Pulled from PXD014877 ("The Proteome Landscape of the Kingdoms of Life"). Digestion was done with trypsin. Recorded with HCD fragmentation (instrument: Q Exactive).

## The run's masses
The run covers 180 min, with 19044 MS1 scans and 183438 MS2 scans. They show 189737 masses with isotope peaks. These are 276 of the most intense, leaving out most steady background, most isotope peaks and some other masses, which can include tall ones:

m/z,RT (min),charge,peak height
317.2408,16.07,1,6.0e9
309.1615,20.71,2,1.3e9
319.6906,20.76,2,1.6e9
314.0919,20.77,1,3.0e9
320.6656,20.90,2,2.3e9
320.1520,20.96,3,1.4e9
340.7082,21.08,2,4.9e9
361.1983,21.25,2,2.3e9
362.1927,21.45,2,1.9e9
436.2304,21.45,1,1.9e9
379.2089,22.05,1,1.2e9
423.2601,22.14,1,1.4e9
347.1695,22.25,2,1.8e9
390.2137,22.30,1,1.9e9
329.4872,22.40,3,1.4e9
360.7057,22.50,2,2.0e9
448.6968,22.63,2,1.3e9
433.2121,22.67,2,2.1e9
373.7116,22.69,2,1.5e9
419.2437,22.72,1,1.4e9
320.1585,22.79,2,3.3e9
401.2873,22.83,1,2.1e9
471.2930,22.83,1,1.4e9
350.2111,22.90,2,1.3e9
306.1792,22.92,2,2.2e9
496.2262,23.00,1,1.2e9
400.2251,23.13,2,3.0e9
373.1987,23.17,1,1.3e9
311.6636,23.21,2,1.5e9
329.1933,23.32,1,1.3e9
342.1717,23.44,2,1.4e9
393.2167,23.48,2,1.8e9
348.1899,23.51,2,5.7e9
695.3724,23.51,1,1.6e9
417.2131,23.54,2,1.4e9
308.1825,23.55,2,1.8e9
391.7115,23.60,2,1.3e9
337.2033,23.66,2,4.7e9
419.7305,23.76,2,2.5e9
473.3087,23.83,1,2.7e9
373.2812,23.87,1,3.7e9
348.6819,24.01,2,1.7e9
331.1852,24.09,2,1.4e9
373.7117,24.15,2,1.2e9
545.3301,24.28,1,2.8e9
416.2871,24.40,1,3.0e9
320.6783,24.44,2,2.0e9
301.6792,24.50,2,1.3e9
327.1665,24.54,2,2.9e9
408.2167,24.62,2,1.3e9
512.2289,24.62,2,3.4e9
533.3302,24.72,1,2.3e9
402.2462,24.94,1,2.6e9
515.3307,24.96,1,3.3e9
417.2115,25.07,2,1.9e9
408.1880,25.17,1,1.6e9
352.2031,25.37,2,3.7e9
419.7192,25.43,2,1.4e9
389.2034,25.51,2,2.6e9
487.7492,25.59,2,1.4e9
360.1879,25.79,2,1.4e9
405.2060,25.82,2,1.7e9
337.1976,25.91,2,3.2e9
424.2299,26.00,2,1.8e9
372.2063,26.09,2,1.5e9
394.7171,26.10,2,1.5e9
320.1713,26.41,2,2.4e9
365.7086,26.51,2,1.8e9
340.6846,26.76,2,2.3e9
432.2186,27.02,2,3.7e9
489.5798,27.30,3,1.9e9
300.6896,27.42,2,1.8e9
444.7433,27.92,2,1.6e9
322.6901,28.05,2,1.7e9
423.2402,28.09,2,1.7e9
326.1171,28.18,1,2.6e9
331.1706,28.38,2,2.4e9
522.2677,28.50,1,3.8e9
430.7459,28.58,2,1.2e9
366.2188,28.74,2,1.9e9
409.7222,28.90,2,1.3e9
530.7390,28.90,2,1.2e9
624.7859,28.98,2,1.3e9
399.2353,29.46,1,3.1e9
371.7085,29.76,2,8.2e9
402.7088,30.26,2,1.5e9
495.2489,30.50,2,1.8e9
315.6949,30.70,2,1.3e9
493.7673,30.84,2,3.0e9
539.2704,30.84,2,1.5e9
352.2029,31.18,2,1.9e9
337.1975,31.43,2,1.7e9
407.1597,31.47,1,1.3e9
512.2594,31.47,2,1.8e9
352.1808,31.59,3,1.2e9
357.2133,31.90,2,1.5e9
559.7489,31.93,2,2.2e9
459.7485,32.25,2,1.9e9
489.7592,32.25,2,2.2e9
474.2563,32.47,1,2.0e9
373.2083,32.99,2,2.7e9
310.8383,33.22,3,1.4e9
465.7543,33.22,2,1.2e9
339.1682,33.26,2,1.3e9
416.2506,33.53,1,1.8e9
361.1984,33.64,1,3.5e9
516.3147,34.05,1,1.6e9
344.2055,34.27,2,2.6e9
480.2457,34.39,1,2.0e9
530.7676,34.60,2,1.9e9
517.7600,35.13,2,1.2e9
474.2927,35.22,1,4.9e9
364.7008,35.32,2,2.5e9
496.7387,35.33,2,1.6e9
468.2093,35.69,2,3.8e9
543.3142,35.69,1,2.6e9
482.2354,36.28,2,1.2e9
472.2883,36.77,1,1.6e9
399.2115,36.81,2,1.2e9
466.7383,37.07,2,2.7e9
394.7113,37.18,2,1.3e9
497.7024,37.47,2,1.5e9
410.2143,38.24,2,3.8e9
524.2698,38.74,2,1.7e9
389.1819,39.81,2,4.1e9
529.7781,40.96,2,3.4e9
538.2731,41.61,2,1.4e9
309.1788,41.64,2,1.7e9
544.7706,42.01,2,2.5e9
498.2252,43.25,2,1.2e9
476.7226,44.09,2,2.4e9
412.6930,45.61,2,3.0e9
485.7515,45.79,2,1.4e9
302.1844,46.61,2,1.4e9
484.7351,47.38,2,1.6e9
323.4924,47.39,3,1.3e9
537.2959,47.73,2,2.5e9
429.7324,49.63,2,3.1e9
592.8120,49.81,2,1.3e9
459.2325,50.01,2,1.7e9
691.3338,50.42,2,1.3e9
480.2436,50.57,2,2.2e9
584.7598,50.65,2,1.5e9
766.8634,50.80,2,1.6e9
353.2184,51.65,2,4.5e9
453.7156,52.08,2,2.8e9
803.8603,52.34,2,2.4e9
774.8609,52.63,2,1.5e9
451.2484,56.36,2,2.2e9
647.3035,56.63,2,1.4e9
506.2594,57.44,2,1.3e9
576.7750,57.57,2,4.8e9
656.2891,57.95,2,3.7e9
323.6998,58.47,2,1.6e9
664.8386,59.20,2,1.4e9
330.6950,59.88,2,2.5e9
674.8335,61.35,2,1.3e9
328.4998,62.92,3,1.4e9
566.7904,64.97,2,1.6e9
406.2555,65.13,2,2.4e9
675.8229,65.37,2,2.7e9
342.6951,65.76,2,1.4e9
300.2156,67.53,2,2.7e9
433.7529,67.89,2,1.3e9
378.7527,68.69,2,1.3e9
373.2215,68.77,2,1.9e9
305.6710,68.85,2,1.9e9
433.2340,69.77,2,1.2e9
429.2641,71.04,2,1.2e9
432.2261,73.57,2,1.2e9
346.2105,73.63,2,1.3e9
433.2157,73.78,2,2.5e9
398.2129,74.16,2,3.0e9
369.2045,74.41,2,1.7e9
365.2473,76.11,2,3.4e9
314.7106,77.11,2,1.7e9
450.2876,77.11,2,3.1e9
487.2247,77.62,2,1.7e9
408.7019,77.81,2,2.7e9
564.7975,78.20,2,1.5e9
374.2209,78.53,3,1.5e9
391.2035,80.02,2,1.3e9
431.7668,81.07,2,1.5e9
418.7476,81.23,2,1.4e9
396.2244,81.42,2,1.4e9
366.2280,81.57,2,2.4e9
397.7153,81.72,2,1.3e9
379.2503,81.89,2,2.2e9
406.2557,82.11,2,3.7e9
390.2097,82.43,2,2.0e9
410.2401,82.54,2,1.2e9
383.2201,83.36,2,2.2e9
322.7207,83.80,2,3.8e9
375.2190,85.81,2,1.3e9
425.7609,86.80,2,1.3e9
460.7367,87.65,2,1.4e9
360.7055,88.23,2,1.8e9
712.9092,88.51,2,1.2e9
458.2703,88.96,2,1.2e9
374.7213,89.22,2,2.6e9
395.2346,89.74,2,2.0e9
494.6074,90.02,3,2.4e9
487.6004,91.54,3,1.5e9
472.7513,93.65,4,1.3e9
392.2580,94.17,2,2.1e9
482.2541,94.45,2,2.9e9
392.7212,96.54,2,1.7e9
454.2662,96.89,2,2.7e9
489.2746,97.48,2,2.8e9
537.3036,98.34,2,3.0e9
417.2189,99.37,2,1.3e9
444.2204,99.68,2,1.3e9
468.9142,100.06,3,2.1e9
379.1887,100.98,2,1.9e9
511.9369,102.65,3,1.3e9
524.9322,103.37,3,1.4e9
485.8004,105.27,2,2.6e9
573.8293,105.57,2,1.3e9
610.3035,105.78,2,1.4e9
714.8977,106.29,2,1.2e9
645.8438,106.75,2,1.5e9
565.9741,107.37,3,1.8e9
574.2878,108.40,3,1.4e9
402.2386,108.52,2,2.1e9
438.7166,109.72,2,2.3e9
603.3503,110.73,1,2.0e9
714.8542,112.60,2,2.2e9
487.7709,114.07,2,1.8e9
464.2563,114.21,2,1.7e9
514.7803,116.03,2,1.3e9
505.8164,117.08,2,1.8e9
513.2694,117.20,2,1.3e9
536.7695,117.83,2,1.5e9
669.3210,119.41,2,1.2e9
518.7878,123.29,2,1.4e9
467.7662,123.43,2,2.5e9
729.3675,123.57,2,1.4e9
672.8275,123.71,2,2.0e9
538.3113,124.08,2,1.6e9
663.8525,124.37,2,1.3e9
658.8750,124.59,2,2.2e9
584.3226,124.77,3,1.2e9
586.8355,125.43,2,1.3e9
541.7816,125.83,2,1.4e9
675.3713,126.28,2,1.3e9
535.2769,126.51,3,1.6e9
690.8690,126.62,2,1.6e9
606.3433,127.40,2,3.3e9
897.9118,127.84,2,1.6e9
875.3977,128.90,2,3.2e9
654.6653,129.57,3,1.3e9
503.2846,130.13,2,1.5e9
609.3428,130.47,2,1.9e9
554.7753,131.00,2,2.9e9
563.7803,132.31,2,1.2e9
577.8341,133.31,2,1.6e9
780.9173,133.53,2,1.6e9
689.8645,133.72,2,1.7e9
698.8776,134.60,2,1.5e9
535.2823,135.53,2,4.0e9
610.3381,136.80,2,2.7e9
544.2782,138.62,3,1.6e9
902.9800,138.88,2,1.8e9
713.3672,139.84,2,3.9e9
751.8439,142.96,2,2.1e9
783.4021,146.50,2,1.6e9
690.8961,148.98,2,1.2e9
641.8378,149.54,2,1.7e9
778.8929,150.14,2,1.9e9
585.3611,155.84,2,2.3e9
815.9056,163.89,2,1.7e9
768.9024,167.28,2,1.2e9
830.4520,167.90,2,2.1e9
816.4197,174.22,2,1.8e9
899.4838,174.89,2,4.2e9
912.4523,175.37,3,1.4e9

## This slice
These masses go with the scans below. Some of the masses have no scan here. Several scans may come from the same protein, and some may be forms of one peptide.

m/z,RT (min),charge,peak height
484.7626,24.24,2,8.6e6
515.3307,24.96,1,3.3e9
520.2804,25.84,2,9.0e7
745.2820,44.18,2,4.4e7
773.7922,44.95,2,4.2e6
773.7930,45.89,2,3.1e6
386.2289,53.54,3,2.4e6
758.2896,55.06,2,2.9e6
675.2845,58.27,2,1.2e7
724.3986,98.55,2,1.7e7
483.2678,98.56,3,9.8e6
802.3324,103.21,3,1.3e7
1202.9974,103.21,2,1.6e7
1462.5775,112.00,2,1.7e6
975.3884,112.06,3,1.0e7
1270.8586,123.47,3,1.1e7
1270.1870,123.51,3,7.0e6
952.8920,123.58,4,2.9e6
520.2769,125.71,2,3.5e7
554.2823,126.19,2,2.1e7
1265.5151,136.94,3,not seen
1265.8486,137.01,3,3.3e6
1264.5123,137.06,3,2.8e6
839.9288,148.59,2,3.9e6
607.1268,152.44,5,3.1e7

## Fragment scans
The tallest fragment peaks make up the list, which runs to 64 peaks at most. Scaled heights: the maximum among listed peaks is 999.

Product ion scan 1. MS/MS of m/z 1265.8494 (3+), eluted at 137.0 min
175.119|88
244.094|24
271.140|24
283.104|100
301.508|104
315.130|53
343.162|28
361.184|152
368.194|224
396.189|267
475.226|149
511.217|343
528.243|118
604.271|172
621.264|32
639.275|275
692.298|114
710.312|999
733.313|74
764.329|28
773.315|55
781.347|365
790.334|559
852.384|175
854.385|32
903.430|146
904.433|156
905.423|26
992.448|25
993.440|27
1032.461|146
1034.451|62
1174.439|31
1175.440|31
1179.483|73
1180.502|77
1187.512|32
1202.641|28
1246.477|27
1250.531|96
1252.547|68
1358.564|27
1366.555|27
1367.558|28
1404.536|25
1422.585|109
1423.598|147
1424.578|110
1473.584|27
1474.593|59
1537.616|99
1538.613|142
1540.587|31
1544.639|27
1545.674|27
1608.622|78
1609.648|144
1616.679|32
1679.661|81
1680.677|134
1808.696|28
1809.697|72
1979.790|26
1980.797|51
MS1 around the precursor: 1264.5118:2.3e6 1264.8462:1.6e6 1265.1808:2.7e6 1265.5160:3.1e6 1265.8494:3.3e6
Proposed sequence: Q(deam)GGGLDQAAASAAEDDDEEGLEAADGDAMELGEENGER at M+2
Reliability: 0.45
Competing matches: QGGGLDQ(deam)AAASAAEDDDEEGLEAADGDAMELGEENGER at M+2, probability 0.05; QGGGLDQAAASAAEDDDEEGLEAADGDAMELGEENGER at M+3, probability 0.05
Deamidation and a 13C precursor both add about 1 Da.
Ions assigned for the first candidate:
- 175.12: y1
- 244.09: b3
- 271.14: int QAA
- 283.10: b4-H2O
- 315.13: int DQA
- 343.16: int GGLD
- 361.18: y3
- 396.19: b5-H2O
- 475.23: y4
- 511.22: b6-H2O
- 604.27: y5
- 639.28: b7-H2O
- 710.31: b8-H2O
- 733.31: y6
- 773.32: y7-NH3
- 781.35: b9-H2O
- 790.33: y7
- 852.38: b10-H2O
- 1032.46: y9

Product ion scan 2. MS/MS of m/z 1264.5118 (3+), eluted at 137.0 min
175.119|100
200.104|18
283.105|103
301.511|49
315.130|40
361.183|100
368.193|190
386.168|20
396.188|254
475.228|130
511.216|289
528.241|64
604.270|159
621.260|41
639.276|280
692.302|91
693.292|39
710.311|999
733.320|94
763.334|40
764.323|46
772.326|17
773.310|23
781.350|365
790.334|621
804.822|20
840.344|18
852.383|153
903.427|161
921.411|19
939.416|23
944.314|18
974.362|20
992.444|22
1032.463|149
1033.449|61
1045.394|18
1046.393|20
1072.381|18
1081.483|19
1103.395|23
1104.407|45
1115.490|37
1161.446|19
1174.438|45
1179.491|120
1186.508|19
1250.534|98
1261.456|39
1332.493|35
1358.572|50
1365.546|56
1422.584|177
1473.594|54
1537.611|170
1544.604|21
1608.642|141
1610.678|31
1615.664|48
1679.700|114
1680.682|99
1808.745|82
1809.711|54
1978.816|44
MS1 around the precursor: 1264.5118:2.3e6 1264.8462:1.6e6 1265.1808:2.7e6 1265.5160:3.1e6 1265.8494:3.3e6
Proposed sequence: (pyro)-QGGGLDQAAASAAEDDDEEGLEAADGDAM(ox)ELGEENGER
Reliability: 0.99
Ions assigned:
- 175.12: y1
- 200.10: int QA
- 283.11: b4
- 315.13: int DQA
- 361.18: y3
- 368.19: a5
- 386.17: int DQAA
- 396.19: b5
- 475.23: y4
- 511.22: b6
- 604.27: y5
- 621.26: b7-H2O
- 639.28: b7
- 692.30: b8-H2O
- 693.29: b8-NH3
- 710.31: b8
- 733.32: y6
- 763.33: b9-H2O
- 764.32: b9-NH3
- 772.33: y7-H2O
- 773.31: y7-NH3
- 781.35: b9
- 790.33: y7
- 804.82: y15 2+
- 840.34: y16 2+
- 852.38: b10
- 903.43: y8
- 921.41: b11-H2O
- 939.42: b11
- 992.44: b12-H2O
- 1032.46: y9
- 1081.48: b13
- 1179.49: y10
- 1250.53: y11
- 1365.55: y12
- 1422.58: y13
- 1537.61: y14
- 1608.64: y15
- 1679.70: y16
- 1808.75: y17
- 1978.82: y19

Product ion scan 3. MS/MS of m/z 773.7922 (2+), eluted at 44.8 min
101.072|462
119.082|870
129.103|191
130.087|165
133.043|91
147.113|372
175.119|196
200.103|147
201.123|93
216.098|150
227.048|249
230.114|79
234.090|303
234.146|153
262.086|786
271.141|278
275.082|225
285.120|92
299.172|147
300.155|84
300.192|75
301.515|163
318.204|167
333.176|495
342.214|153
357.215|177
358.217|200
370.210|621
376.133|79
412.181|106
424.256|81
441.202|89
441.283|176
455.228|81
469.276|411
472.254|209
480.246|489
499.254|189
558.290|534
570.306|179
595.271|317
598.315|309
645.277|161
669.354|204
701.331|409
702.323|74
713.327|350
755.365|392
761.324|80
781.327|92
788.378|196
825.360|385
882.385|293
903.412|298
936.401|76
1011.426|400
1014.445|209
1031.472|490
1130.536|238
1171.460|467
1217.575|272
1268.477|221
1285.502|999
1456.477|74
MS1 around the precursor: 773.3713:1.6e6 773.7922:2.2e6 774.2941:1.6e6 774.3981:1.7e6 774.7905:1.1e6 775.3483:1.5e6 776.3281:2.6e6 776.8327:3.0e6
Proposed sequence: TC(cam)NC(cam)ETE(cam)DFGEK
Reliability: 0.45
Competing matches: TC(cam)NC(cam)E(cam)TEDFGEK, probability 0.25
Too few site-determining ions to place the modification firmly.
Ions assigned for the first candidate:
- 129.10: y1-H2O
- 130.09: y1-NH3
- 133.04: Imm-C(cam)
- 147.11: y1
- 234.09: a2
- 262.09: b2
- 333.18: y3
- 376.13: b3
- 480.25: y4
- 595.27: y5
- 882.39: y7
- 1011.43: y8
- 1171.46: y9
- 1268.48: y10-NH3
- 1285.50: y10

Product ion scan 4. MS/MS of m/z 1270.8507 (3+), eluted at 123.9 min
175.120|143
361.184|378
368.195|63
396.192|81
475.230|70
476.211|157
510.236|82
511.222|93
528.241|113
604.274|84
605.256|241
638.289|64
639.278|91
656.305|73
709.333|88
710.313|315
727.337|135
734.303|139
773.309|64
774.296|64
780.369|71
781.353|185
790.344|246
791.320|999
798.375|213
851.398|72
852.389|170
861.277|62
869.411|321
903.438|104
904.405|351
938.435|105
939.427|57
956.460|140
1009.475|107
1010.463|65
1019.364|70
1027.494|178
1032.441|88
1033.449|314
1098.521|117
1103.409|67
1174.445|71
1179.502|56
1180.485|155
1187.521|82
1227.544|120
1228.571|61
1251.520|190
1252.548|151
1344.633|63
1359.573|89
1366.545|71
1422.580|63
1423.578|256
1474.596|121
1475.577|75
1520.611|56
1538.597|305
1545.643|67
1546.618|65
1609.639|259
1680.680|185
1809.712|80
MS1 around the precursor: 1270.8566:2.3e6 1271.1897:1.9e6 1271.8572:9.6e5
Proposed sequence: QGGGLDQAAASAAEDDDEEGLEAADGDAM(ox)ELGEEN(deam)GER at M+1
Reliability: 0.90
Ions assigned:
- 175.12: y1
- 361.18: y3
- 396.19: b5-NH3
- 476.21: y4
- 510.24: b6-H2O
- 511.22: b6-NH3
- 528.24: b6
- 605.26: y5
- 638.29: b7-H2O
- 639.28: b7-NH3
- 656.31: b7
- 709.33: b8-H2O
- 710.31: b8-NH3
- 727.34: b8
- 734.30: y6
- 773.31: y7-H2O
- 774.30: y7-NH3
- 780.37: b9-H2O
- 781.35: b9-NH3
- 791.32: y7
- 798.38: b9
- 851.40: b10-H2O
- 852.39: b10-NH3
- 869.41: b10
- 904.41: y8
- 938.44: b11-H2O
- 939.43: b11-NH3
- 956.46: b11
- 1009.48: b12-H2O
- 1010.46: b12-NH3
- 1027.49: b12
- 1033.45: y9
- 1098.52: b13
- 1180.49: y10
- 1187.52: y11-CH4SO
- 1251.52: y11
- 1359.57: y13-CH4SO
- 1366.55: y12
- 1423.58: y13
- 1474.60: y14-CH4SO
- 1538.60: y14
- 1545.64: y15-CH4SO
- 1609.64: y15
- 1680.68: y16
- 1809.71: y17

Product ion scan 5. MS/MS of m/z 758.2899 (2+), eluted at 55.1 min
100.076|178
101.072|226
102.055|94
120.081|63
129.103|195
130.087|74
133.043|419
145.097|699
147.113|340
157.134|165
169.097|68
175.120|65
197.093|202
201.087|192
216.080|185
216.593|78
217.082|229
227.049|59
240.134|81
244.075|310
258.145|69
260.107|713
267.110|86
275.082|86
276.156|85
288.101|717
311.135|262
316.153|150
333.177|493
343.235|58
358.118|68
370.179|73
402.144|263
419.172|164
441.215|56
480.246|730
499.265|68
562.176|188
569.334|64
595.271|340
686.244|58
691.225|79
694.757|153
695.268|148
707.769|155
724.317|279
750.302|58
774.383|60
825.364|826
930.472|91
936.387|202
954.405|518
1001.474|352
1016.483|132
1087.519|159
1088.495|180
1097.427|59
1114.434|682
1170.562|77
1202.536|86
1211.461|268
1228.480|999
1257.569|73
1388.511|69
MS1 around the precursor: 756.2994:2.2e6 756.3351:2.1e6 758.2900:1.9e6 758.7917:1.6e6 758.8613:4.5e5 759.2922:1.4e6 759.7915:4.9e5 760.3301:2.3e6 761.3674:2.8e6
Proposed sequence: (+26)-TC(cam)NC(cam)ETEDFGEK
Reliability: 0.85
Ions assigned:
- 100.08: a1
- 102.06: Imm-E
- 120.08: Imm-F
- 129.10: y1-H2O
- 130.09: y1-NH3
- 133.04: Imm-C(cam)
- 147.11: y1
- 258.15: y2-H2O
- 260.11: a2
- 275.08: int C(cam)N
- 276.16: y2
- 288.10: b2
- 316.15: y3-NH3
- 333.18: y3
- 402.14: b3
- 480.25: y4
- 562.18: b4
- 595.27: y5
- 686.24: y11-NH3 2+
- 691.23: b5
- 694.76: y11 2+
- 724.32: y6
- 825.36: y7
- 936.39: y8-H2O
- 954.41: y8
- 1114.43: y9
- 1211.46: y10-NH3
- 1228.48: y10
- 1388.51: y11

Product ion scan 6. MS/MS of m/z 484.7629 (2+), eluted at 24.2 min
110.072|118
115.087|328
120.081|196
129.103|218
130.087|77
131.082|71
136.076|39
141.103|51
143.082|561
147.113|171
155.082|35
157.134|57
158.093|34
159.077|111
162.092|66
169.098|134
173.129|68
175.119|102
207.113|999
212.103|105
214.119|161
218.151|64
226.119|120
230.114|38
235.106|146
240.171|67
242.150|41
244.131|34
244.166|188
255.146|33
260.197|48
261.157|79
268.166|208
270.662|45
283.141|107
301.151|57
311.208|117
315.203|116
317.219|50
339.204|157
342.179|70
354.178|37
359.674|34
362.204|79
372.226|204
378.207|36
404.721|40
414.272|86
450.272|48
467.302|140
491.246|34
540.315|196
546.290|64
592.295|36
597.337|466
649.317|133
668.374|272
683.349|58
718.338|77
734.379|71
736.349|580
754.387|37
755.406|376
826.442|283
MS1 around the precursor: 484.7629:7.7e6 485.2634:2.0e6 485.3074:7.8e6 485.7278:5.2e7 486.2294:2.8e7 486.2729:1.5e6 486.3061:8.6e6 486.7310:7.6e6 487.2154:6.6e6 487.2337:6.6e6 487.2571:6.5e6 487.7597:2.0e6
Proposed sequence: AAASAGPAGPAK
Reliability: 0.99
Ions assigned:
- 115.09: a2
- 129.10: y1-H2O
- 130.09: y1-NH3
- 131.08: int AS-CO
- 141.10: int PA-CO
- 143.08: b2
- 147.11: y1
- 155.08: int GP
- 159.08: int AS
- 169.10: int PA
- 212.10: int AAS-H2O
- 214.12: b3
- 218.15: y2
- 226.12: int AGP
- 230.11: int AAS
- 270.66: y6 2+
- 283.14: b4-H2O
- 301.15: b4
- 315.20: y3
- 354.18: b5-H2O
- 372.23: y4
- 378.21: y9 2+
- 404.72: y10-H2O 2+
- 540.32: y6
- 597.34: y7
- 668.37: y8
- 755.41: y9
- 826.44: y10

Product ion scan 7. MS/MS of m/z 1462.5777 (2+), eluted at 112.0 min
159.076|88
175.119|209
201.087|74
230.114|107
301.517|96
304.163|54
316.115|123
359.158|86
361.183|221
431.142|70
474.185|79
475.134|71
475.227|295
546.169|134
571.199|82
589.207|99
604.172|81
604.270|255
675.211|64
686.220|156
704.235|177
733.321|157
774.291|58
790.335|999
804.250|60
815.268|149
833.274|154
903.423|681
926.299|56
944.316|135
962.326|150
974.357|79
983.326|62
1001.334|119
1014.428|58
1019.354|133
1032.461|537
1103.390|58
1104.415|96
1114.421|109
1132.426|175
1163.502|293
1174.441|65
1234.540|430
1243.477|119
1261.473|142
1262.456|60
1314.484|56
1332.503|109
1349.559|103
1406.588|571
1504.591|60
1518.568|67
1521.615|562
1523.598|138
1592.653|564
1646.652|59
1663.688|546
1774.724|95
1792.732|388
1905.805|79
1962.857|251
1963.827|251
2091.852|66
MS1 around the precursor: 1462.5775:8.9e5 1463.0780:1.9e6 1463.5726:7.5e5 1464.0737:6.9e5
Relative to scan 2, the neutral mass is about 867.37 Da lighter. The peaks in common include scan 2's y1, y3, y4, y5, y6, y7, y8 and y9.
Proposed sequence: SAAEDDDEEGLEAADGDAMELGEENGER
Reliability: 0.99
Ions assigned:
- 159.08: b2
- 175.12: y1
- 201.09: int AE
- 230.11: b3
- 304.16: y2
- 316.12: int AED
- 359.16: b4
- 361.18: y3
- 431.14: int AEDD
- 474.19: b5
- 475.13: int EDDD
- 475.23: y4
- 571.20: b6-H2O
- 589.21: b6
- 604.27: y5
- 686.22: b7-H2O
- 704.24: b7
- 733.32: y6
- 790.34: y7
- 815.27: b8-H2O
- 833.27: b8
- 903.42: y8
- 944.32: b9-H2O
- 962.33: b9
- 1001.33: b10-H2O
- 1019.35: b10
- 1032.46: y9
- 1114.42: b11-H2O
- 1132.43: b11
- 1163.50: y10
- 1234.54: y11
- 1243.48: b12-H2O
- 1261.47: b12
- 1314.48: b13-H2O
- 1332.50: b13
- 1349.56: y12
- 1406.59: y13
- 1504.59: y14-NH3
- 1518.57: b15
- 1521.62: y14
- 1592.65: y15
- 1646.65: y16-NH3
- 1663.69: y16
- 1774.72: y17-H2O
- 1792.73: y17
- 1905.81: y18
- 1962.86: y19

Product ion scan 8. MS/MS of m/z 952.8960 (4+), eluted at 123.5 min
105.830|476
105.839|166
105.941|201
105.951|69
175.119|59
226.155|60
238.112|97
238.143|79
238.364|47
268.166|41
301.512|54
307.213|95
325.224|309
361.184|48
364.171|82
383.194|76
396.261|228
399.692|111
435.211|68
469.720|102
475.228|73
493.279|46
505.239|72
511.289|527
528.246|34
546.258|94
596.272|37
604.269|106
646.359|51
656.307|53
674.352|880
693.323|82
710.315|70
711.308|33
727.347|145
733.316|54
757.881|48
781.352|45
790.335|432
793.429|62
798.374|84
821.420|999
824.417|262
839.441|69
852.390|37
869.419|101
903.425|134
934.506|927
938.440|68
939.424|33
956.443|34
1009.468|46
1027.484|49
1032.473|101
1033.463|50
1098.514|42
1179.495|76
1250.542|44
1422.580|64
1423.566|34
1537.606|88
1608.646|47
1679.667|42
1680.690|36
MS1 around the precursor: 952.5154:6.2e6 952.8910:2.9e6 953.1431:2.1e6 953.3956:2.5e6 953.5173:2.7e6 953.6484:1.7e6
Against scan 2, this peptide measures about 17.04 Da heavier. The peaks in common include scan 2's y8, y9, y10, y11, y13, y14, y15 and y16. Shifted by that mass: that scan's b6 to 528.25, b7 to 656.31, b8 to 727.35, b9 to 798.37, b10 to 869.42.
Proposed sequence: QGGGLDQAAASAAEDDDEEGLEAADGDAM(ox)ELGEENGER
Reliability: 0.99
Ions assigned:
- 175.12: y1
- 238.11: y4 2+
- 361.18: y3
- 475.23: y4
- 528.25: b6
- 604.27: y5
- 656.31: b7
- 710.32: b8-NH3
- 727.35: b8
- 733.32: y6
- 781.35: b9-NH3
- 790.34: y7
- 798.37: b9
- 852.39: b10-NH3
- 869.42: b10
- 903.43: y8
- 938.44: b11-H2O
- 939.42: b11-NH3
- 956.44: b11
- 1009.47: b12-H2O
- 1027.48: b12
- 1032.47: y9
- 1098.51: b13
- 1179.50: y10
- 1250.54: y11
- 1422.58: y13
- 1537.61: y14
- 1608.65: y15
- 1679.67: y16

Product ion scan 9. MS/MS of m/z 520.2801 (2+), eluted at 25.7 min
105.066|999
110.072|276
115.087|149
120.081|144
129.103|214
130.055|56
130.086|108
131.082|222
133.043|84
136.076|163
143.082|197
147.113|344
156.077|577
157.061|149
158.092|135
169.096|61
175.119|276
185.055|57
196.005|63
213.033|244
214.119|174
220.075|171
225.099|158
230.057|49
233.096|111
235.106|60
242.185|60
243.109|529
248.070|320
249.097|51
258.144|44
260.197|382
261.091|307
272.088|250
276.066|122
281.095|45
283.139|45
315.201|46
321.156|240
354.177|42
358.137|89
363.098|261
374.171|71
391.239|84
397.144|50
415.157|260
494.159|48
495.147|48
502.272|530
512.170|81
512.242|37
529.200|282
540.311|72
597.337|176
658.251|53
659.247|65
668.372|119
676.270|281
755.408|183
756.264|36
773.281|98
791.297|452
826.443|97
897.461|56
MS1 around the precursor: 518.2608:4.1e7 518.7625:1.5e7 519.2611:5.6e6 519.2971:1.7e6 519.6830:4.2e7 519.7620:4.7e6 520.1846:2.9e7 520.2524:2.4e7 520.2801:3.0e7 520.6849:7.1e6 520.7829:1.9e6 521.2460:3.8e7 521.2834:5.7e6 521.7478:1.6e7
Compared with scan 6, this peptide measures about 71.03 Da heavier. Recurring here: that scan's b3, y1, y3, y6, y7, y8, y9 and y10.
Proposed sequence: AAAASAGPAGPAK
Reliability: 0.99
Ions assigned:
- 115.09: a2
- 129.10: y1-H2O
- 130.09: y1-NH3
- 143.08: b2
- 147.11: y1
- 214.12: b3
- 315.20: y3
- 354.18: b5-H2O
- 540.31: y6
- 597.34: y7
- 668.37: y8
- 755.41: y9
- 826.44: y10

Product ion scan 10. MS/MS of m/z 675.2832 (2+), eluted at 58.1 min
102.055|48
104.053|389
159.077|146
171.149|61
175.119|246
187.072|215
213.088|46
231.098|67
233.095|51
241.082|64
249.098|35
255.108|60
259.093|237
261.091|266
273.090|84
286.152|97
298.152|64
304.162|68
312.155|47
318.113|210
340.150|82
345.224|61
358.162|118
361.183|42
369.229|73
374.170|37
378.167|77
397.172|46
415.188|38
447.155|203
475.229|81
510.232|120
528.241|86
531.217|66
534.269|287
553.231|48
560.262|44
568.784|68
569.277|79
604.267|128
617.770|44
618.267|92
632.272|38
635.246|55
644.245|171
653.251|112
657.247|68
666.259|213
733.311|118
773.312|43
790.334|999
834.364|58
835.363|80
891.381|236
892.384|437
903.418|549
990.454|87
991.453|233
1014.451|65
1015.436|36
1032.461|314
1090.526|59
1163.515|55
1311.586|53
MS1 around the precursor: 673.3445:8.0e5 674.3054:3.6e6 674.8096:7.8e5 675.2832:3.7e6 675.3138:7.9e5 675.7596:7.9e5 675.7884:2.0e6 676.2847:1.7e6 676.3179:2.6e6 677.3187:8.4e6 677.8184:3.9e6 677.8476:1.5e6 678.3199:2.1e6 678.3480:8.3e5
Against scan 7, this peptide measures about 1574.59 Da lighter. The peaks in common include that scan's y2, y3, y4, y5, y6, y7, y8 and y9.
Proposed sequence: DAMELGEENGER
Reliability: 0.99
Ions assigned:
- 102.06: Imm-E
- 104.05: Imm-M
- 159.08: a2
- 175.12: y1
- 187.07: b2
- 231.10: int EE-CO
- 233.10: int ME-CO
- 241.08: int EE-H2O
- 259.09: int EE
- 261.09: int ME
- 286.15: y2-H2O
- 304.16: y2
- 318.11: b3
- 361.18: y3
- 447.16: b4
- 475.23: y4
- 604.27: y5
- 617.77: y11 2+
- 733.31: y6
- 773.31: y7-NH3
- 790.33: y7
- 903.42: y8
- 1014.45: y9-H2O
- 1015.44: y9-NH3
- 1032.46: y9

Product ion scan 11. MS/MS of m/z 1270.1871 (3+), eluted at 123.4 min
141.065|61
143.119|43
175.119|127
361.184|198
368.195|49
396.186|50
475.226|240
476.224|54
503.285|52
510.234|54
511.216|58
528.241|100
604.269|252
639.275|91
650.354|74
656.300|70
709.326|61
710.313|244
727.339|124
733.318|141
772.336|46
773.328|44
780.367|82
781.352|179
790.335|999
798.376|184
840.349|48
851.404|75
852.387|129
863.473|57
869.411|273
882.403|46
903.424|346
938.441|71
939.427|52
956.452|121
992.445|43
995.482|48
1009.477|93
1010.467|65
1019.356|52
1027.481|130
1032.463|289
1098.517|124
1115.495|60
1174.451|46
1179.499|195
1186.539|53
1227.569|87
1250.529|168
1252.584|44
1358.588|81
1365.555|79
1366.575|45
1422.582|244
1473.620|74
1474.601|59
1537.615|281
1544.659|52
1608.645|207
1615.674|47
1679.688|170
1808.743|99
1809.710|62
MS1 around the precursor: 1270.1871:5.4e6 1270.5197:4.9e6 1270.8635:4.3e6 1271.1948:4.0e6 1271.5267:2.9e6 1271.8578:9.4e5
The same neutral mass as scan 8, at another charge and at about the same time. The peaks in common include scan 8's y8, y9, y10, y11, y13, y14, y15 and y16.
Proposed sequence: QGGGLDQAAASAAEDDDEEGLEAADGDAM(ox)ELGEENGER
Reliability: 0.99
Ions assigned:
- 175.12: y1
- 361.18: y3
- 396.19: b5-NH3
- 475.23: y4
- 510.23: b6-H2O
- 511.22: b6-NH3
- 528.24: b6
- 604.27: y5
- 639.28: b7-NH3
- 656.30: b7
- 709.33: b8-H2O
- 710.31: b8-NH3
- 727.34: b8
- 733.32: y6
- 780.37: b9-H2O
- 781.35: b9-NH3
- 790.34: y7
- 798.38: b9
- 840.35: y16 2+
- 851.40: b10-H2O
- 852.39: b10-NH3
- 869.41: b10
- 903.42: y8
- 938.44: b11-H2O
- 939.43: b11-NH3
- 956.45: b11
- 1009.48: b12-H2O
- 1010.47: b12-NH3
- 1027.48: b12
- 1032.46: y9
- 1098.52: b13
- 1115.50: y10-CH4SO
- 1179.50: y10
- 1186.54: y11-CH4SO
- 1227.57: b14
- 1250.53: y11
- 1358.59: y13-CH4SO
- 1365.56: y12
- 1422.58: y13
- 1473.62: y14-CH4SO
- 1537.62: y14
- 1544.66: y15-CH4SO
- 1608.65: y15
- 1679.69: y16
- 1808.74: y17

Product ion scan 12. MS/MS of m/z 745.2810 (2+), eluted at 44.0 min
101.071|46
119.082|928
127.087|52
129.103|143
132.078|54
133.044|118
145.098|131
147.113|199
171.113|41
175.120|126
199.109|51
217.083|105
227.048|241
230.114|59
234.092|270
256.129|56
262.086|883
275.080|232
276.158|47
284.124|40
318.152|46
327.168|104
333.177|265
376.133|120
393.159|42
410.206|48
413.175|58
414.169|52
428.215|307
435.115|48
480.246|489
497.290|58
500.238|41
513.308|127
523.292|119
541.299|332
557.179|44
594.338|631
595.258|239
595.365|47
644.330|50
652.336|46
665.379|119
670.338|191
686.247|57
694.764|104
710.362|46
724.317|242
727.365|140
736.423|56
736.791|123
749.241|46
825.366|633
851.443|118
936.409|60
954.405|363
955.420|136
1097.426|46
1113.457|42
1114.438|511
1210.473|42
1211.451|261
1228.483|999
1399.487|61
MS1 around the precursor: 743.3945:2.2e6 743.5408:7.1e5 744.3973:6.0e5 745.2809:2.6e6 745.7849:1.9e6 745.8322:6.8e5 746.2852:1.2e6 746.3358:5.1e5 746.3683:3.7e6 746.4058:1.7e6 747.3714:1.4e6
Against scan 5, this peptide measures about 26.02 Da lighter. Shared peaks include scan 5's y3, y4, y6, y7, y8, y9, y10 and y11 2+. Shifted by that mass: scan 5's b2 to 262.09, b3 to 376.13.
Proposed sequence: TC(cam)NC(cam)ETEDFGEK
Reliability: 0.99
Ions assigned:
- 129.10: y1-H2O
- 133.04: Imm-C(cam)
- 147.11: y1
- 234.09: a2
- 262.09: b2
- 275.08: int C(cam)N
- 276.16: y2
- 333.18: y3
- 376.13: b3
- 435.12: int C(cam)NC(cam)
- 480.25: y4
- 686.25: y11-NH3 2+
- 694.76: y11 2+
- 724.32: y6
- 825.37: y7
- 954.41: y8
- 1114.44: y9
- 1210.47: y10-H2O
- 1211.45: y10-NH3
- 1228.48: y10

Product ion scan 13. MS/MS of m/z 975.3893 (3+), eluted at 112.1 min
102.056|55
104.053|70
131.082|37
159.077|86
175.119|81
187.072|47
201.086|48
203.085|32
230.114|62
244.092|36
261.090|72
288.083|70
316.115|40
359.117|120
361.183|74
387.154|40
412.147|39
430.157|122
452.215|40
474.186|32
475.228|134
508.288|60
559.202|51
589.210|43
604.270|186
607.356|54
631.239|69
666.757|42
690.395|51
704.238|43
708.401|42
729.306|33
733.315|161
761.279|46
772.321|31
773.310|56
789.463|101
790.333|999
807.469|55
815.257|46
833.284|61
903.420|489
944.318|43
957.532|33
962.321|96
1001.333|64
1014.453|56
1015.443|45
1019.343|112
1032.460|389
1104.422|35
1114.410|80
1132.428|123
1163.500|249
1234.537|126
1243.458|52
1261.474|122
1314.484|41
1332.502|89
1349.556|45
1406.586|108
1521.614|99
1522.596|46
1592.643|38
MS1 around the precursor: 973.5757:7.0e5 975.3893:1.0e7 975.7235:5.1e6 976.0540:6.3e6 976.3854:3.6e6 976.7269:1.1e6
The same neutral mass as scan 7, at another charge and at about the same time. Shared peaks include that scan's y8, y9, y10, y11, y12, y13, y14 and y15.
Proposed sequence: SAAEDDDEEGLEAADGDAMELGEENGER
Reliability: 0.99
Ions assigned:
- 102.06: Imm-E
- 104.05: Imm-M
- 131.08: a2
- 159.08: b2
- 175.12: y1
- 187.07: int EG
- 201.09: int AE
- 203.09: int AM
- 230.11: b3
- 244.09: int EN
- 261.09: int ME
- 288.08: int DGD
- 316.12: int AED
- 361.18: y3
- 387.15: y7-NH3 2+
- 430.16: int GEEN
- 452.22: y8 2+
- 474.19: b5
- 475.23: y4
- 589.21: b6
- 604.27: y5
- 704.24: b7
- 733.32: y6
- 772.32: y7-H2O
- 773.31: y7-NH3
- 790.33: y7
- 833.28: b8
- 903.42: y8
- 944.32: b9-H2O
- 962.32: b9
- 1001.33: b10-H2O
- 1014.45: y9-H2O
- 1015.44: y9-NH3
- 1019.34: b10
- 1032.46: y9
- 1114.41: b11-H2O
- 1132.43: b11
- 1163.50: y10
- 1234.54: y11
- 1243.46: b12-H2O
- 1261.47: b12
- 1332.50: b13
- 1349.56: y12
- 1406.59: y13
- 1521.61: y14
- 1592.64: y15

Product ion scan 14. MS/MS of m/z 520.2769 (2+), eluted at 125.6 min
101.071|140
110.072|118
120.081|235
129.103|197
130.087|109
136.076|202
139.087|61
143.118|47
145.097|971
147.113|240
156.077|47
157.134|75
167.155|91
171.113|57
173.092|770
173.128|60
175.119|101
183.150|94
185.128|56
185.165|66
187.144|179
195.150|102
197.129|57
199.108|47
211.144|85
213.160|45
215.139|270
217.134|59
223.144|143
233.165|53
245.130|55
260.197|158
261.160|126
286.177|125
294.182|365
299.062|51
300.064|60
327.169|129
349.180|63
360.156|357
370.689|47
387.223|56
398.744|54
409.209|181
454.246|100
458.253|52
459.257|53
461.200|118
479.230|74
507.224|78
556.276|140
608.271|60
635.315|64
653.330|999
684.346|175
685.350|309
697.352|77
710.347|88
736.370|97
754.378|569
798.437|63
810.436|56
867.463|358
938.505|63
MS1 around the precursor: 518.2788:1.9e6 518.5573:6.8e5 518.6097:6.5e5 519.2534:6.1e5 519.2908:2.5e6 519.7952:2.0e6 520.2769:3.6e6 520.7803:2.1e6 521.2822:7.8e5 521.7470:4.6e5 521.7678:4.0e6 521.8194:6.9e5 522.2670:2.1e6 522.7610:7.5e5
Proposed sequence: TAITPFDFK
Reliability: 0.99
Ions assigned:
- 120.08: Imm-F
- 129.10: y1-H2O
- 130.09: y1-NH3
- 145.10: a2
- 147.11: y1
- 157.13: int AI-CO
- 171.11: int TP-CO
- 173.09: b2
- 185.13: int AI
- 187.14: int IT-CO
- 197.13: int IT-H2O
- 199.11: int TP
- 215.14: int IT
- 217.13: int PF-CO
- 245.13: int PF
- 286.18: b3
- 294.18: y2
- 327.17: y5 2+
- 360.16: int PFD
- 387.22: b4
- 409.21: y3
- 459.26: int ITPF
- 461.20: int TPFD
- 507.22: int PFDF
- 556.28: y4
- 635.32: y5-H2O
- 653.33: y5
- 736.37: y6-H2O
- 754.38: y6
- 867.46: y7
- 938.51: y8

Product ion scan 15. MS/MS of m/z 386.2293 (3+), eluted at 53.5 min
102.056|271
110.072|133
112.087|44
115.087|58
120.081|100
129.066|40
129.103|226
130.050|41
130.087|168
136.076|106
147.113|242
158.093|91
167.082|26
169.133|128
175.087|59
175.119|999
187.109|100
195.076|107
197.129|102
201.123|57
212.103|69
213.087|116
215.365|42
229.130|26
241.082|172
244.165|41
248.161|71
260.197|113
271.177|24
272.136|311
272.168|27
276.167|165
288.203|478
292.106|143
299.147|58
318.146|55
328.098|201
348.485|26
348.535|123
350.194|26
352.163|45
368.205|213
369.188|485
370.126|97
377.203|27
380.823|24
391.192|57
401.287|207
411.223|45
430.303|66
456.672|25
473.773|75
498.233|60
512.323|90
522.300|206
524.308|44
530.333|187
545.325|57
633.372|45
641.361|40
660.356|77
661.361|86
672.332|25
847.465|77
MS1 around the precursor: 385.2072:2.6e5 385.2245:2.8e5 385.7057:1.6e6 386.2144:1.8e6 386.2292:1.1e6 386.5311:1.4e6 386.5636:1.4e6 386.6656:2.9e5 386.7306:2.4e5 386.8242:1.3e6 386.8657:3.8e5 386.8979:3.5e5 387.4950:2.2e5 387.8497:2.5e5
Proposed sequence: IPVK(cm)HLYTK
Reliability: 0.75
Ions assigned:
- 110.07: Imm-H
- 129.10: y1-H2O
- 130.09: y1-NH3
- 136.08: Imm-Y
- 147.11: y1
- 248.16: y2
- 348.54: y8 3+
- 411.22: y3
- 473.77: y7 2+
- 522.30: y8 2+
- 524.31: y4
- 633.37: b5
- 661.36: y5
- 847.47: y6

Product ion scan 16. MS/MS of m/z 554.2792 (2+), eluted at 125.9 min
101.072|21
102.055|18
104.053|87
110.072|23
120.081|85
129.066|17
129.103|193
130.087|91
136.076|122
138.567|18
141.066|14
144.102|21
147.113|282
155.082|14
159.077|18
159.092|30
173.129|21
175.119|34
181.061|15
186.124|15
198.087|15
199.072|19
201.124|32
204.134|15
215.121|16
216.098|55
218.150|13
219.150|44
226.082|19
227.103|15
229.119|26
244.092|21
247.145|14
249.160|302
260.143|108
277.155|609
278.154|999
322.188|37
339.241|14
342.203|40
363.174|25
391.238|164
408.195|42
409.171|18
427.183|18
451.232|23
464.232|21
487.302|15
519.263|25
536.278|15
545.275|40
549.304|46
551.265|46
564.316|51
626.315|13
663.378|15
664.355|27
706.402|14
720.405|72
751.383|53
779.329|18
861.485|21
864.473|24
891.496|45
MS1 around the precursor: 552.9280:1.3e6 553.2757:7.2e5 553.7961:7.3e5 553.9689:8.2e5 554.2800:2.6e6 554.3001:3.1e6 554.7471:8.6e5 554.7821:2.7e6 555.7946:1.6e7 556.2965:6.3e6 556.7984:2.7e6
Proposed sequence: QDLSLSWMK
Reliability: 0.99
Ions assigned:
- 101.07: a1
- 104.05: Imm-M
- 129.10: y1-H2O
- 130.09: y1-NH3
- 147.11: y1
- 159.09: Imm-W
- 173.13: int LS-CO
- 201.12: int LS
- 216.10: a2
- 226.08: b2-H2O
- 229.12: int DL
- 244.09: b2
- 260.14: y2-H2O
- 278.15: y2
- 427.18: b4-NH3
- 464.23: y3
- 545.28: parent-H2O 2+
- 551.27: y4
- 626.32: b6-H2O
- 664.36: y5
- 751.38: y6
- 864.47: y7

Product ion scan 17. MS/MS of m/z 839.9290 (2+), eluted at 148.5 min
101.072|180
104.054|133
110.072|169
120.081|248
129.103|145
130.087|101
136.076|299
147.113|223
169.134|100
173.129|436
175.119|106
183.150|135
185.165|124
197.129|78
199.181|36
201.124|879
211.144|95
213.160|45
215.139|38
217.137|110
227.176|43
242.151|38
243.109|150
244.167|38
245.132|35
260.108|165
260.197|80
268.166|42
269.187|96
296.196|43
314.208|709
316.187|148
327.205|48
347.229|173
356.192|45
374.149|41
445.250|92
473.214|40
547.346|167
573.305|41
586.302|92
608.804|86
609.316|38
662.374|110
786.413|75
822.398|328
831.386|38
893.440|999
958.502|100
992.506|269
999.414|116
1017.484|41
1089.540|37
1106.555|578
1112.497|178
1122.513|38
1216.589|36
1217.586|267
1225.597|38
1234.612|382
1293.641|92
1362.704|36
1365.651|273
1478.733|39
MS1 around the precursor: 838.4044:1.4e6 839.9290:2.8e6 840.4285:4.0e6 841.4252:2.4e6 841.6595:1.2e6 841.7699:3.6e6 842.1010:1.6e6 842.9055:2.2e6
Proposed sequence: SLLMQNVAC(cam)DSLSLK
Reliability: 0.99
Ions assigned:
- 101.07: Imm-Q
- 104.05: Imm-M
- 129.10: y1-H2O
- 130.09: y1-NH3
- 147.11: y1
- 173.13: a2
- 199.18: int LL-CO
- 201.12: b2
- 217.14: int LM-CO
- 227.18: int LL
- 243.11: int QN
- 245.13: int LM
- 260.11: int MQ
- 260.20: y2
- 296.20: b3-H2O
- 314.21: b3
- 347.23: y3
- 374.15: int MQN
- 445.25: b4
- 473.21: int MQNV
- 547.35: y5
- 573.31: b5
- 608.80: y11-H2O 2+
- 662.37: y6
- 786.41: b7
- 822.40: y7
- 893.44: y8
- 992.51: y9
- 1017.48: b9
- 1106.56: y10
- 1216.59: y11-H2O
- 1217.59: y11-NH3
- 1234.61: y11
- 1365.65: y12
- 1478.73: y13

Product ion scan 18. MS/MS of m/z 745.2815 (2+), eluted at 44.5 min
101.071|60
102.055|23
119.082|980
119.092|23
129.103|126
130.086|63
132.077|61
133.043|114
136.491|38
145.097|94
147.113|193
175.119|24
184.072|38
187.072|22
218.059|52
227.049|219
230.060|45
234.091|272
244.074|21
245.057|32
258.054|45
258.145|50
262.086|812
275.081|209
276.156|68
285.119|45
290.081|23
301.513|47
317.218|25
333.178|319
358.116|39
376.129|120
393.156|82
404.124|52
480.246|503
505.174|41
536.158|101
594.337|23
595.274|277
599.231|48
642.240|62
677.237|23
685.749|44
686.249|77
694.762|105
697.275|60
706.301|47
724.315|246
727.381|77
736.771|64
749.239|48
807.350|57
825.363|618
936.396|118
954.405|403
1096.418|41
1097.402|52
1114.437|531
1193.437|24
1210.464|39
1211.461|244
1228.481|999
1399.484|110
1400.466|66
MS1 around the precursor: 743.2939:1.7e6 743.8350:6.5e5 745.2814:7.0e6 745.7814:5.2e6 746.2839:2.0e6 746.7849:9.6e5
The same precursor as scan 12. The peaks in common include scan 12's y3, y4, y6, y7, y8, y9, y10 and y11 2+.
Proposed sequence: TC(cam)NC(cam)ETEDFGEK
Reliability: 0.99
Ions assigned:
- 102.06: Imm-E
- 129.10: y1-H2O
- 130.09: y1-NH3
- 133.04: Imm-C(cam)
- 147.11: y1
- 187.07: int GE
- 234.09: a2
- 244.07: b2-H2O
- 258.15: y2-H2O
- 262.09: b2
- 275.08: int C(cam)N
- 276.16: y2
- 290.08: int C(cam)E
- 333.18: y3
- 358.12: b3-H2O
- 376.13: b3
- 404.12: int NC(cam)E
- 480.25: y4
- 505.17: int NC(cam)ET
- 536.16: b4
- 595.27: y5
- 685.75: y11-H2O 2+
- 686.25: y11-NH3 2+
- 694.76: y11 2+
- 706.30: y6-H2O
- 724.32: y6
- 736.77: parent-NH3 2+
- 807.35: y7-H2O
- 825.36: y7
- 936.40: y8-H2O
- 954.41: y8
- 1096.42: y9-H2O
- 1097.40: y9-NH3
- 1114.44: y9
- 1210.46: y10-H2O
- 1211.46: y10-NH3
- 1228.48: y10

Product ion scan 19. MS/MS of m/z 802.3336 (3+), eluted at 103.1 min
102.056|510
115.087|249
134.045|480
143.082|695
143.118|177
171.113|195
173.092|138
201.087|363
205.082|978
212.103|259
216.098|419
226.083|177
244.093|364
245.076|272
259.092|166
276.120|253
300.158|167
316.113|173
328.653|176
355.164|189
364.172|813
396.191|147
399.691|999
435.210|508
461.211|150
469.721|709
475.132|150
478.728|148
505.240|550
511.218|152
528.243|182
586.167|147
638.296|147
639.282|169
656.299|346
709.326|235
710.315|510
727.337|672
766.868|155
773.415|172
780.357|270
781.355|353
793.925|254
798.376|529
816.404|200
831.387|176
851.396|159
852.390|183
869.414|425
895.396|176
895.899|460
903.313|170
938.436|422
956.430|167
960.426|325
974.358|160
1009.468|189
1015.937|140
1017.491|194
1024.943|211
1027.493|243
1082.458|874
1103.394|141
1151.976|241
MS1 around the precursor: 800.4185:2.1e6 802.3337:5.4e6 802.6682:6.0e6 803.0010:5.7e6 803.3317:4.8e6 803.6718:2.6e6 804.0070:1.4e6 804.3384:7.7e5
Against scan 11, the neutral mass is about 1403.56 Da lighter. Shared peaks include that scan's b6, b7, b8, b9 and b10. Shifted by that mass: that scan's y15 to 205.08 (y2 here), y16 to 276.12 (y3 here).
Proposed sequence: QGGGLDQAAASAAEDDDEEGLEAAD
Reliability: 0.90
Ions assigned:
- 102.06: Imm-E
- 134.05: y1
- 205.08: y2
- 226.08: b3-NH3
- 276.12: y3
- 300.16: int EGL
- 316.11: int AED
- 396.19: b5-NH3
- 475.13: int EDDD
- 511.22: b6-NH3
- 528.24: b6
- 638.30: b7-H2O
- 656.30: b7
- 709.33: b8-H2O
- 710.32: b8-NH3
- 727.34: b8
- 781.36: b9-NH3
- 798.38: b9
- 851.40: b10-H2O
- 852.39: b10-NH3
- 869.41: b10
- 938.44: b11-H2O
- 1009.47: b12-H2O

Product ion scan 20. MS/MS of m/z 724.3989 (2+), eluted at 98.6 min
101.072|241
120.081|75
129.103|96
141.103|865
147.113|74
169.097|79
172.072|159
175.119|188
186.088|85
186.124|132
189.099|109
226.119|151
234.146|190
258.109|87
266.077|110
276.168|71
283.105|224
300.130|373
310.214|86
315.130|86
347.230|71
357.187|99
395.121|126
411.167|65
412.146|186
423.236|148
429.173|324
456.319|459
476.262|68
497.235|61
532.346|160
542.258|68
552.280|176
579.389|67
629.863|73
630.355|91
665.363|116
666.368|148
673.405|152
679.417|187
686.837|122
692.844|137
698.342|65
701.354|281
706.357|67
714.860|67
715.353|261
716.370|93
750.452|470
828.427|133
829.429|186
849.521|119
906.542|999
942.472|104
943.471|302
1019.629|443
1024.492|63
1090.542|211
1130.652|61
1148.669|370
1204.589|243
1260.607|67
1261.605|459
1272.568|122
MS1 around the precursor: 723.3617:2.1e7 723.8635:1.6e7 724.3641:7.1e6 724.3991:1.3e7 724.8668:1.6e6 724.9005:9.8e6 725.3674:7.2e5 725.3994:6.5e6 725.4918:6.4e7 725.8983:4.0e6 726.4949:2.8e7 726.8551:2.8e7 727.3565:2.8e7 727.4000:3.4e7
Proposed sequence: NGQELGVAFK(cam)ISK
Reliability: 0.90
Ions assigned:
- 101.07: Imm-Q
- 120.08: Imm-F
- 129.10: y1-H2O
- 147.11: y1
- 172.07: b2
- 186.09: int GQ
- 234.15: y2
- 258.11: int QE
- 283.11: b3-NH3
- 300.13: b3
- 315.13: int GQE
- 347.23: y3
- 411.17: b4-H2O
- 412.15: b4-NH3
- 429.17: b4
- 532.35: y4
- 542.26: b5
- 629.86: y11-H2O 2+
- 630.36: y11-NH3 2+
- 679.42: y5
- 698.34: b7
- 750.45: y6
- 849.52: y7
- 906.54: y8
- 1019.63: y9
- 1130.65: y10-H2O
- 1148.67: y10

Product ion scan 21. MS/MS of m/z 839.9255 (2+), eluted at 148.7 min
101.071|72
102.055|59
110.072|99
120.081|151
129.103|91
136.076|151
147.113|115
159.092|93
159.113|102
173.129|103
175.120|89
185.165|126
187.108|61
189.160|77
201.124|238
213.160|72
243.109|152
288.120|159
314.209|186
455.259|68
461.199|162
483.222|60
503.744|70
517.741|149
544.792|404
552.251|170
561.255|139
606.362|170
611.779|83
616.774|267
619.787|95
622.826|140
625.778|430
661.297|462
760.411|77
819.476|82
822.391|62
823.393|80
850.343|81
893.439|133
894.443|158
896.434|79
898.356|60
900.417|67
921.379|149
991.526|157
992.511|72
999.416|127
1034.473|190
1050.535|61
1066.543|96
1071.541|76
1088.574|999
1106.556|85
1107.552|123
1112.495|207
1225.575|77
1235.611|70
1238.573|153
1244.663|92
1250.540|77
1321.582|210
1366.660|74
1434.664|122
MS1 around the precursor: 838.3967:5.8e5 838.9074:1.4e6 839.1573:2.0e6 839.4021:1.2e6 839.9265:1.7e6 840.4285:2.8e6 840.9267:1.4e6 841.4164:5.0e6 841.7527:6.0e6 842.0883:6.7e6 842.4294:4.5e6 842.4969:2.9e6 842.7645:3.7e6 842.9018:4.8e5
Same precursor as scan 17 and at about the same time. Recurring here: that scan's b2, b3, y1, y8, y9 and y10.
Proposed sequence: SLLMQNVAC(cam)DSLSLK
Reliability: 0.90
Ions assigned:
- 101.07: Imm-Q
- 129.10: y1-H2O
- 147.11: y1
- 173.13: a2
- 201.12: b2
- 314.21: b3
- 893.44: y8
- 992.51: y9
- 1106.56: y10

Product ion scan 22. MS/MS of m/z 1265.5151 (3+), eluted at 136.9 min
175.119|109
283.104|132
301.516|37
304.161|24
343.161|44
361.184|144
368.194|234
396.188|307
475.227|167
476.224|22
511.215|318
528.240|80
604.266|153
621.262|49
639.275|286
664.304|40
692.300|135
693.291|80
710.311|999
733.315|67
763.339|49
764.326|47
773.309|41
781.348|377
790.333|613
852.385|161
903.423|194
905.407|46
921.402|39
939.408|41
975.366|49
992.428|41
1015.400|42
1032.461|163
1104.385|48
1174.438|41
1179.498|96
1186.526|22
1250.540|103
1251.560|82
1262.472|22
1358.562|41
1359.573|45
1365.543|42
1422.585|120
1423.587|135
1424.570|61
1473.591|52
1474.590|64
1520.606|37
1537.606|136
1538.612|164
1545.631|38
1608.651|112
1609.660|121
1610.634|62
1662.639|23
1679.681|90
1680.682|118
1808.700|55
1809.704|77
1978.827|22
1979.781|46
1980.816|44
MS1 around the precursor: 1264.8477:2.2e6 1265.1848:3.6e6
Proposed sequence: Q(deam)GGGLDQAAASAAEDDDEEGLEAADGDAMELGEENGER at M+1
Reliability: 0.30
Competing matches: QGGGLDQAAASAAEDDDEEGLEAADGDAMELGEENGER at M+2, probability 0.15; QGGGLDQ(deam)AAASAAEDDDEEGLEAADGDAMELGEENGER at M+1, probability 0.10
Deamidation and a 13C precursor both add about 1 Da.
Ions assigned for the first candidate:
- 175.12: y1
- 283.10: b4-H2O
- 304.16: y2
- 343.16: int GGLD
- 361.18: y3
- 396.19: b5-H2O
- 475.23: y4
- 511.22: b6-H2O
- 604.27: y5
- 639.28: b7-H2O
- 710.31: b8-H2O
- 733.32: y6
- 773.31: y7-NH3
- 781.35: b9-H2O
- 790.33: y7
- 852.39: b10-H2O
- 903.42: y8
- 1032.46: y9

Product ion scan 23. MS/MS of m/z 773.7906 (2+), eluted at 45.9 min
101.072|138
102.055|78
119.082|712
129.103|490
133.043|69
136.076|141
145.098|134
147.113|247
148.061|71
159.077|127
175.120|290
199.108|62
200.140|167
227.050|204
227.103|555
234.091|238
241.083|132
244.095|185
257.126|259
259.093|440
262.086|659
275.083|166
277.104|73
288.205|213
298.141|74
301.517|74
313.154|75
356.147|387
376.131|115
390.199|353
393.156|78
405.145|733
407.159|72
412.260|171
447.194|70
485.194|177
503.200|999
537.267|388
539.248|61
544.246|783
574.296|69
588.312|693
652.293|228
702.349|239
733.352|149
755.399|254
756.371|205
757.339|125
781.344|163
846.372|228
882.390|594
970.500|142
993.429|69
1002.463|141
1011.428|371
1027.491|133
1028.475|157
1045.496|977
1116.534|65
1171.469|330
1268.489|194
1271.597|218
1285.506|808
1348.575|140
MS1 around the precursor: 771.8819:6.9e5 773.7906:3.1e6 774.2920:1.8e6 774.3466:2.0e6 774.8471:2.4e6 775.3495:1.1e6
Against scan 18, this peptide measures about 57.02 Da heavier. Shared peaks include that scan's b2, b3 and y1. Moved by the same mass: scan 18's y3 to 390.20, y4 to 537.27, y5 to 652.29, y6 to 781.34, y7 to 882.39.
Proposed sequence: TC(cam)NC(cam)ETEDFGE(cam)K
Reliability: 0.75
Ions assigned:
- 102.06: Imm-E
- 129.10: y1-H2O
- 133.04: Imm-C(cam)
- 147.11: y1
- 234.09: a2
- 262.09: b2
- 376.13: b3
- 390.20: y3
- 537.27: y4
- 652.29: y5
- 781.34: y6
- 882.39: y7
- 993.43: y8-H2O
- 1011.43: y8
- 1171.47: y9
- 1268.49: y10-NH3
- 1285.51: y10

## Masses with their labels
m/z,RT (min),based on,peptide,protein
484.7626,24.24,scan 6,AAASAGPAGPAK,HNRNPU
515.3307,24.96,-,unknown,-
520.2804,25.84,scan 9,AAAASAGPAGPAK,HNRNPU
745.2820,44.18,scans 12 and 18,TC(cam)NC(cam)ETEDFGEK,HNRNPU
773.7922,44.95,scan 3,TC(cam)NC(cam)ETE(cam)DFGEK (only a guess),"HNRNPU, if the peptide is right"
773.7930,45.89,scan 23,TC(cam)NC(cam)ETEDFGE(cam)K (uncertain),"HNRNPU, if the peptide is right"
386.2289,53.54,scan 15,IPVK(cm)HLYTK (uncertain),"HNRNPU, if the peptide is right"
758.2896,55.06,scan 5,(+26)-TC(cam)NC(cam)ETEDFGEK,HNRNPU
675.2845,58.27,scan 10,DAMELGEENGER,HNRNPU
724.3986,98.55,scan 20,NGQELGVAFK(cam)ISK,HNRNPU
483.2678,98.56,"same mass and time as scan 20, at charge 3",NGQELGVAFK(cam)ISK,HNRNPU
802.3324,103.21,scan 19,QGGGLDQAAASAAEDDDEEGLEAAD,HNRNPU
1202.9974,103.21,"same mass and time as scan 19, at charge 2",QGGGLDQAAASAAEDDDEEGLEAAD,HNRNPU
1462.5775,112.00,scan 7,SAAEDDDEEGLEAADGDAMELGEENGER,HNRNPU
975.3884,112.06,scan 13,SAAEDDDEEGLEAADGDAMELGEENGER,HNRNPU
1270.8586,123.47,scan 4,QGGGLDQAAASAAEDDDEEGLEAADGDAM(ox)ELGEEN(deam)GER at M+1,HNRNPU
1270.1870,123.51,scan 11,QGGGLDQAAASAAEDDDEEGLEAADGDAM(ox)ELGEENGER,HNRNPU
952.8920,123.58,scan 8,QGGGLDQAAASAAEDDDEEGLEAADGDAM(ox)ELGEENGER,HNRNPU
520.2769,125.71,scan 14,TAITPFDFK,HBS1L
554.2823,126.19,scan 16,QDLSLSWMK,HBS1L
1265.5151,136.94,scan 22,Q(deam)GGGLDQAAASAAEDDDEEGLEAADGDAMELGEENGER at M+1 (only a guess),"HNRNPU, if the peptide is right"
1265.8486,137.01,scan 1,Q(deam)GGGLDQAAASAAEDDDEEGLEAADGDAMELGEENGER at M+2 (only a guess),"HNRNPU, if the peptide is right"
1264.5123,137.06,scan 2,(pyro)-QGGGLDQAAASAAEDDDEEGLEAADGDAM(ox)ELGEENGER,HNRNPU
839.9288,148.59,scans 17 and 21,SLLMQNVAC(cam)DSLSLK,HBS1L
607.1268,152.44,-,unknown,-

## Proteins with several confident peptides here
- Scans 2, 4, 5, 6, 7, 8, 9, 10, 11, 12, 13, 18, 19 and 20: 8 peptides of Heterogeneous nuclear ribonucleoprotein U (HNRNPU, A0A8V0XYP5). These scans cover residues 79-116, 212-224, 404-415 and 440-452 of its 842 residues. Scans 1, 3, 15, 22 and 23 may belong here too.
- Scans 14, 16, 17 and 21: 3 peptides of HBS1 like translational GTPase (HBS1L, A0A8V0XPX1). These scans cover residues 278-292, 540-548 and 599-607 of its 626 residues.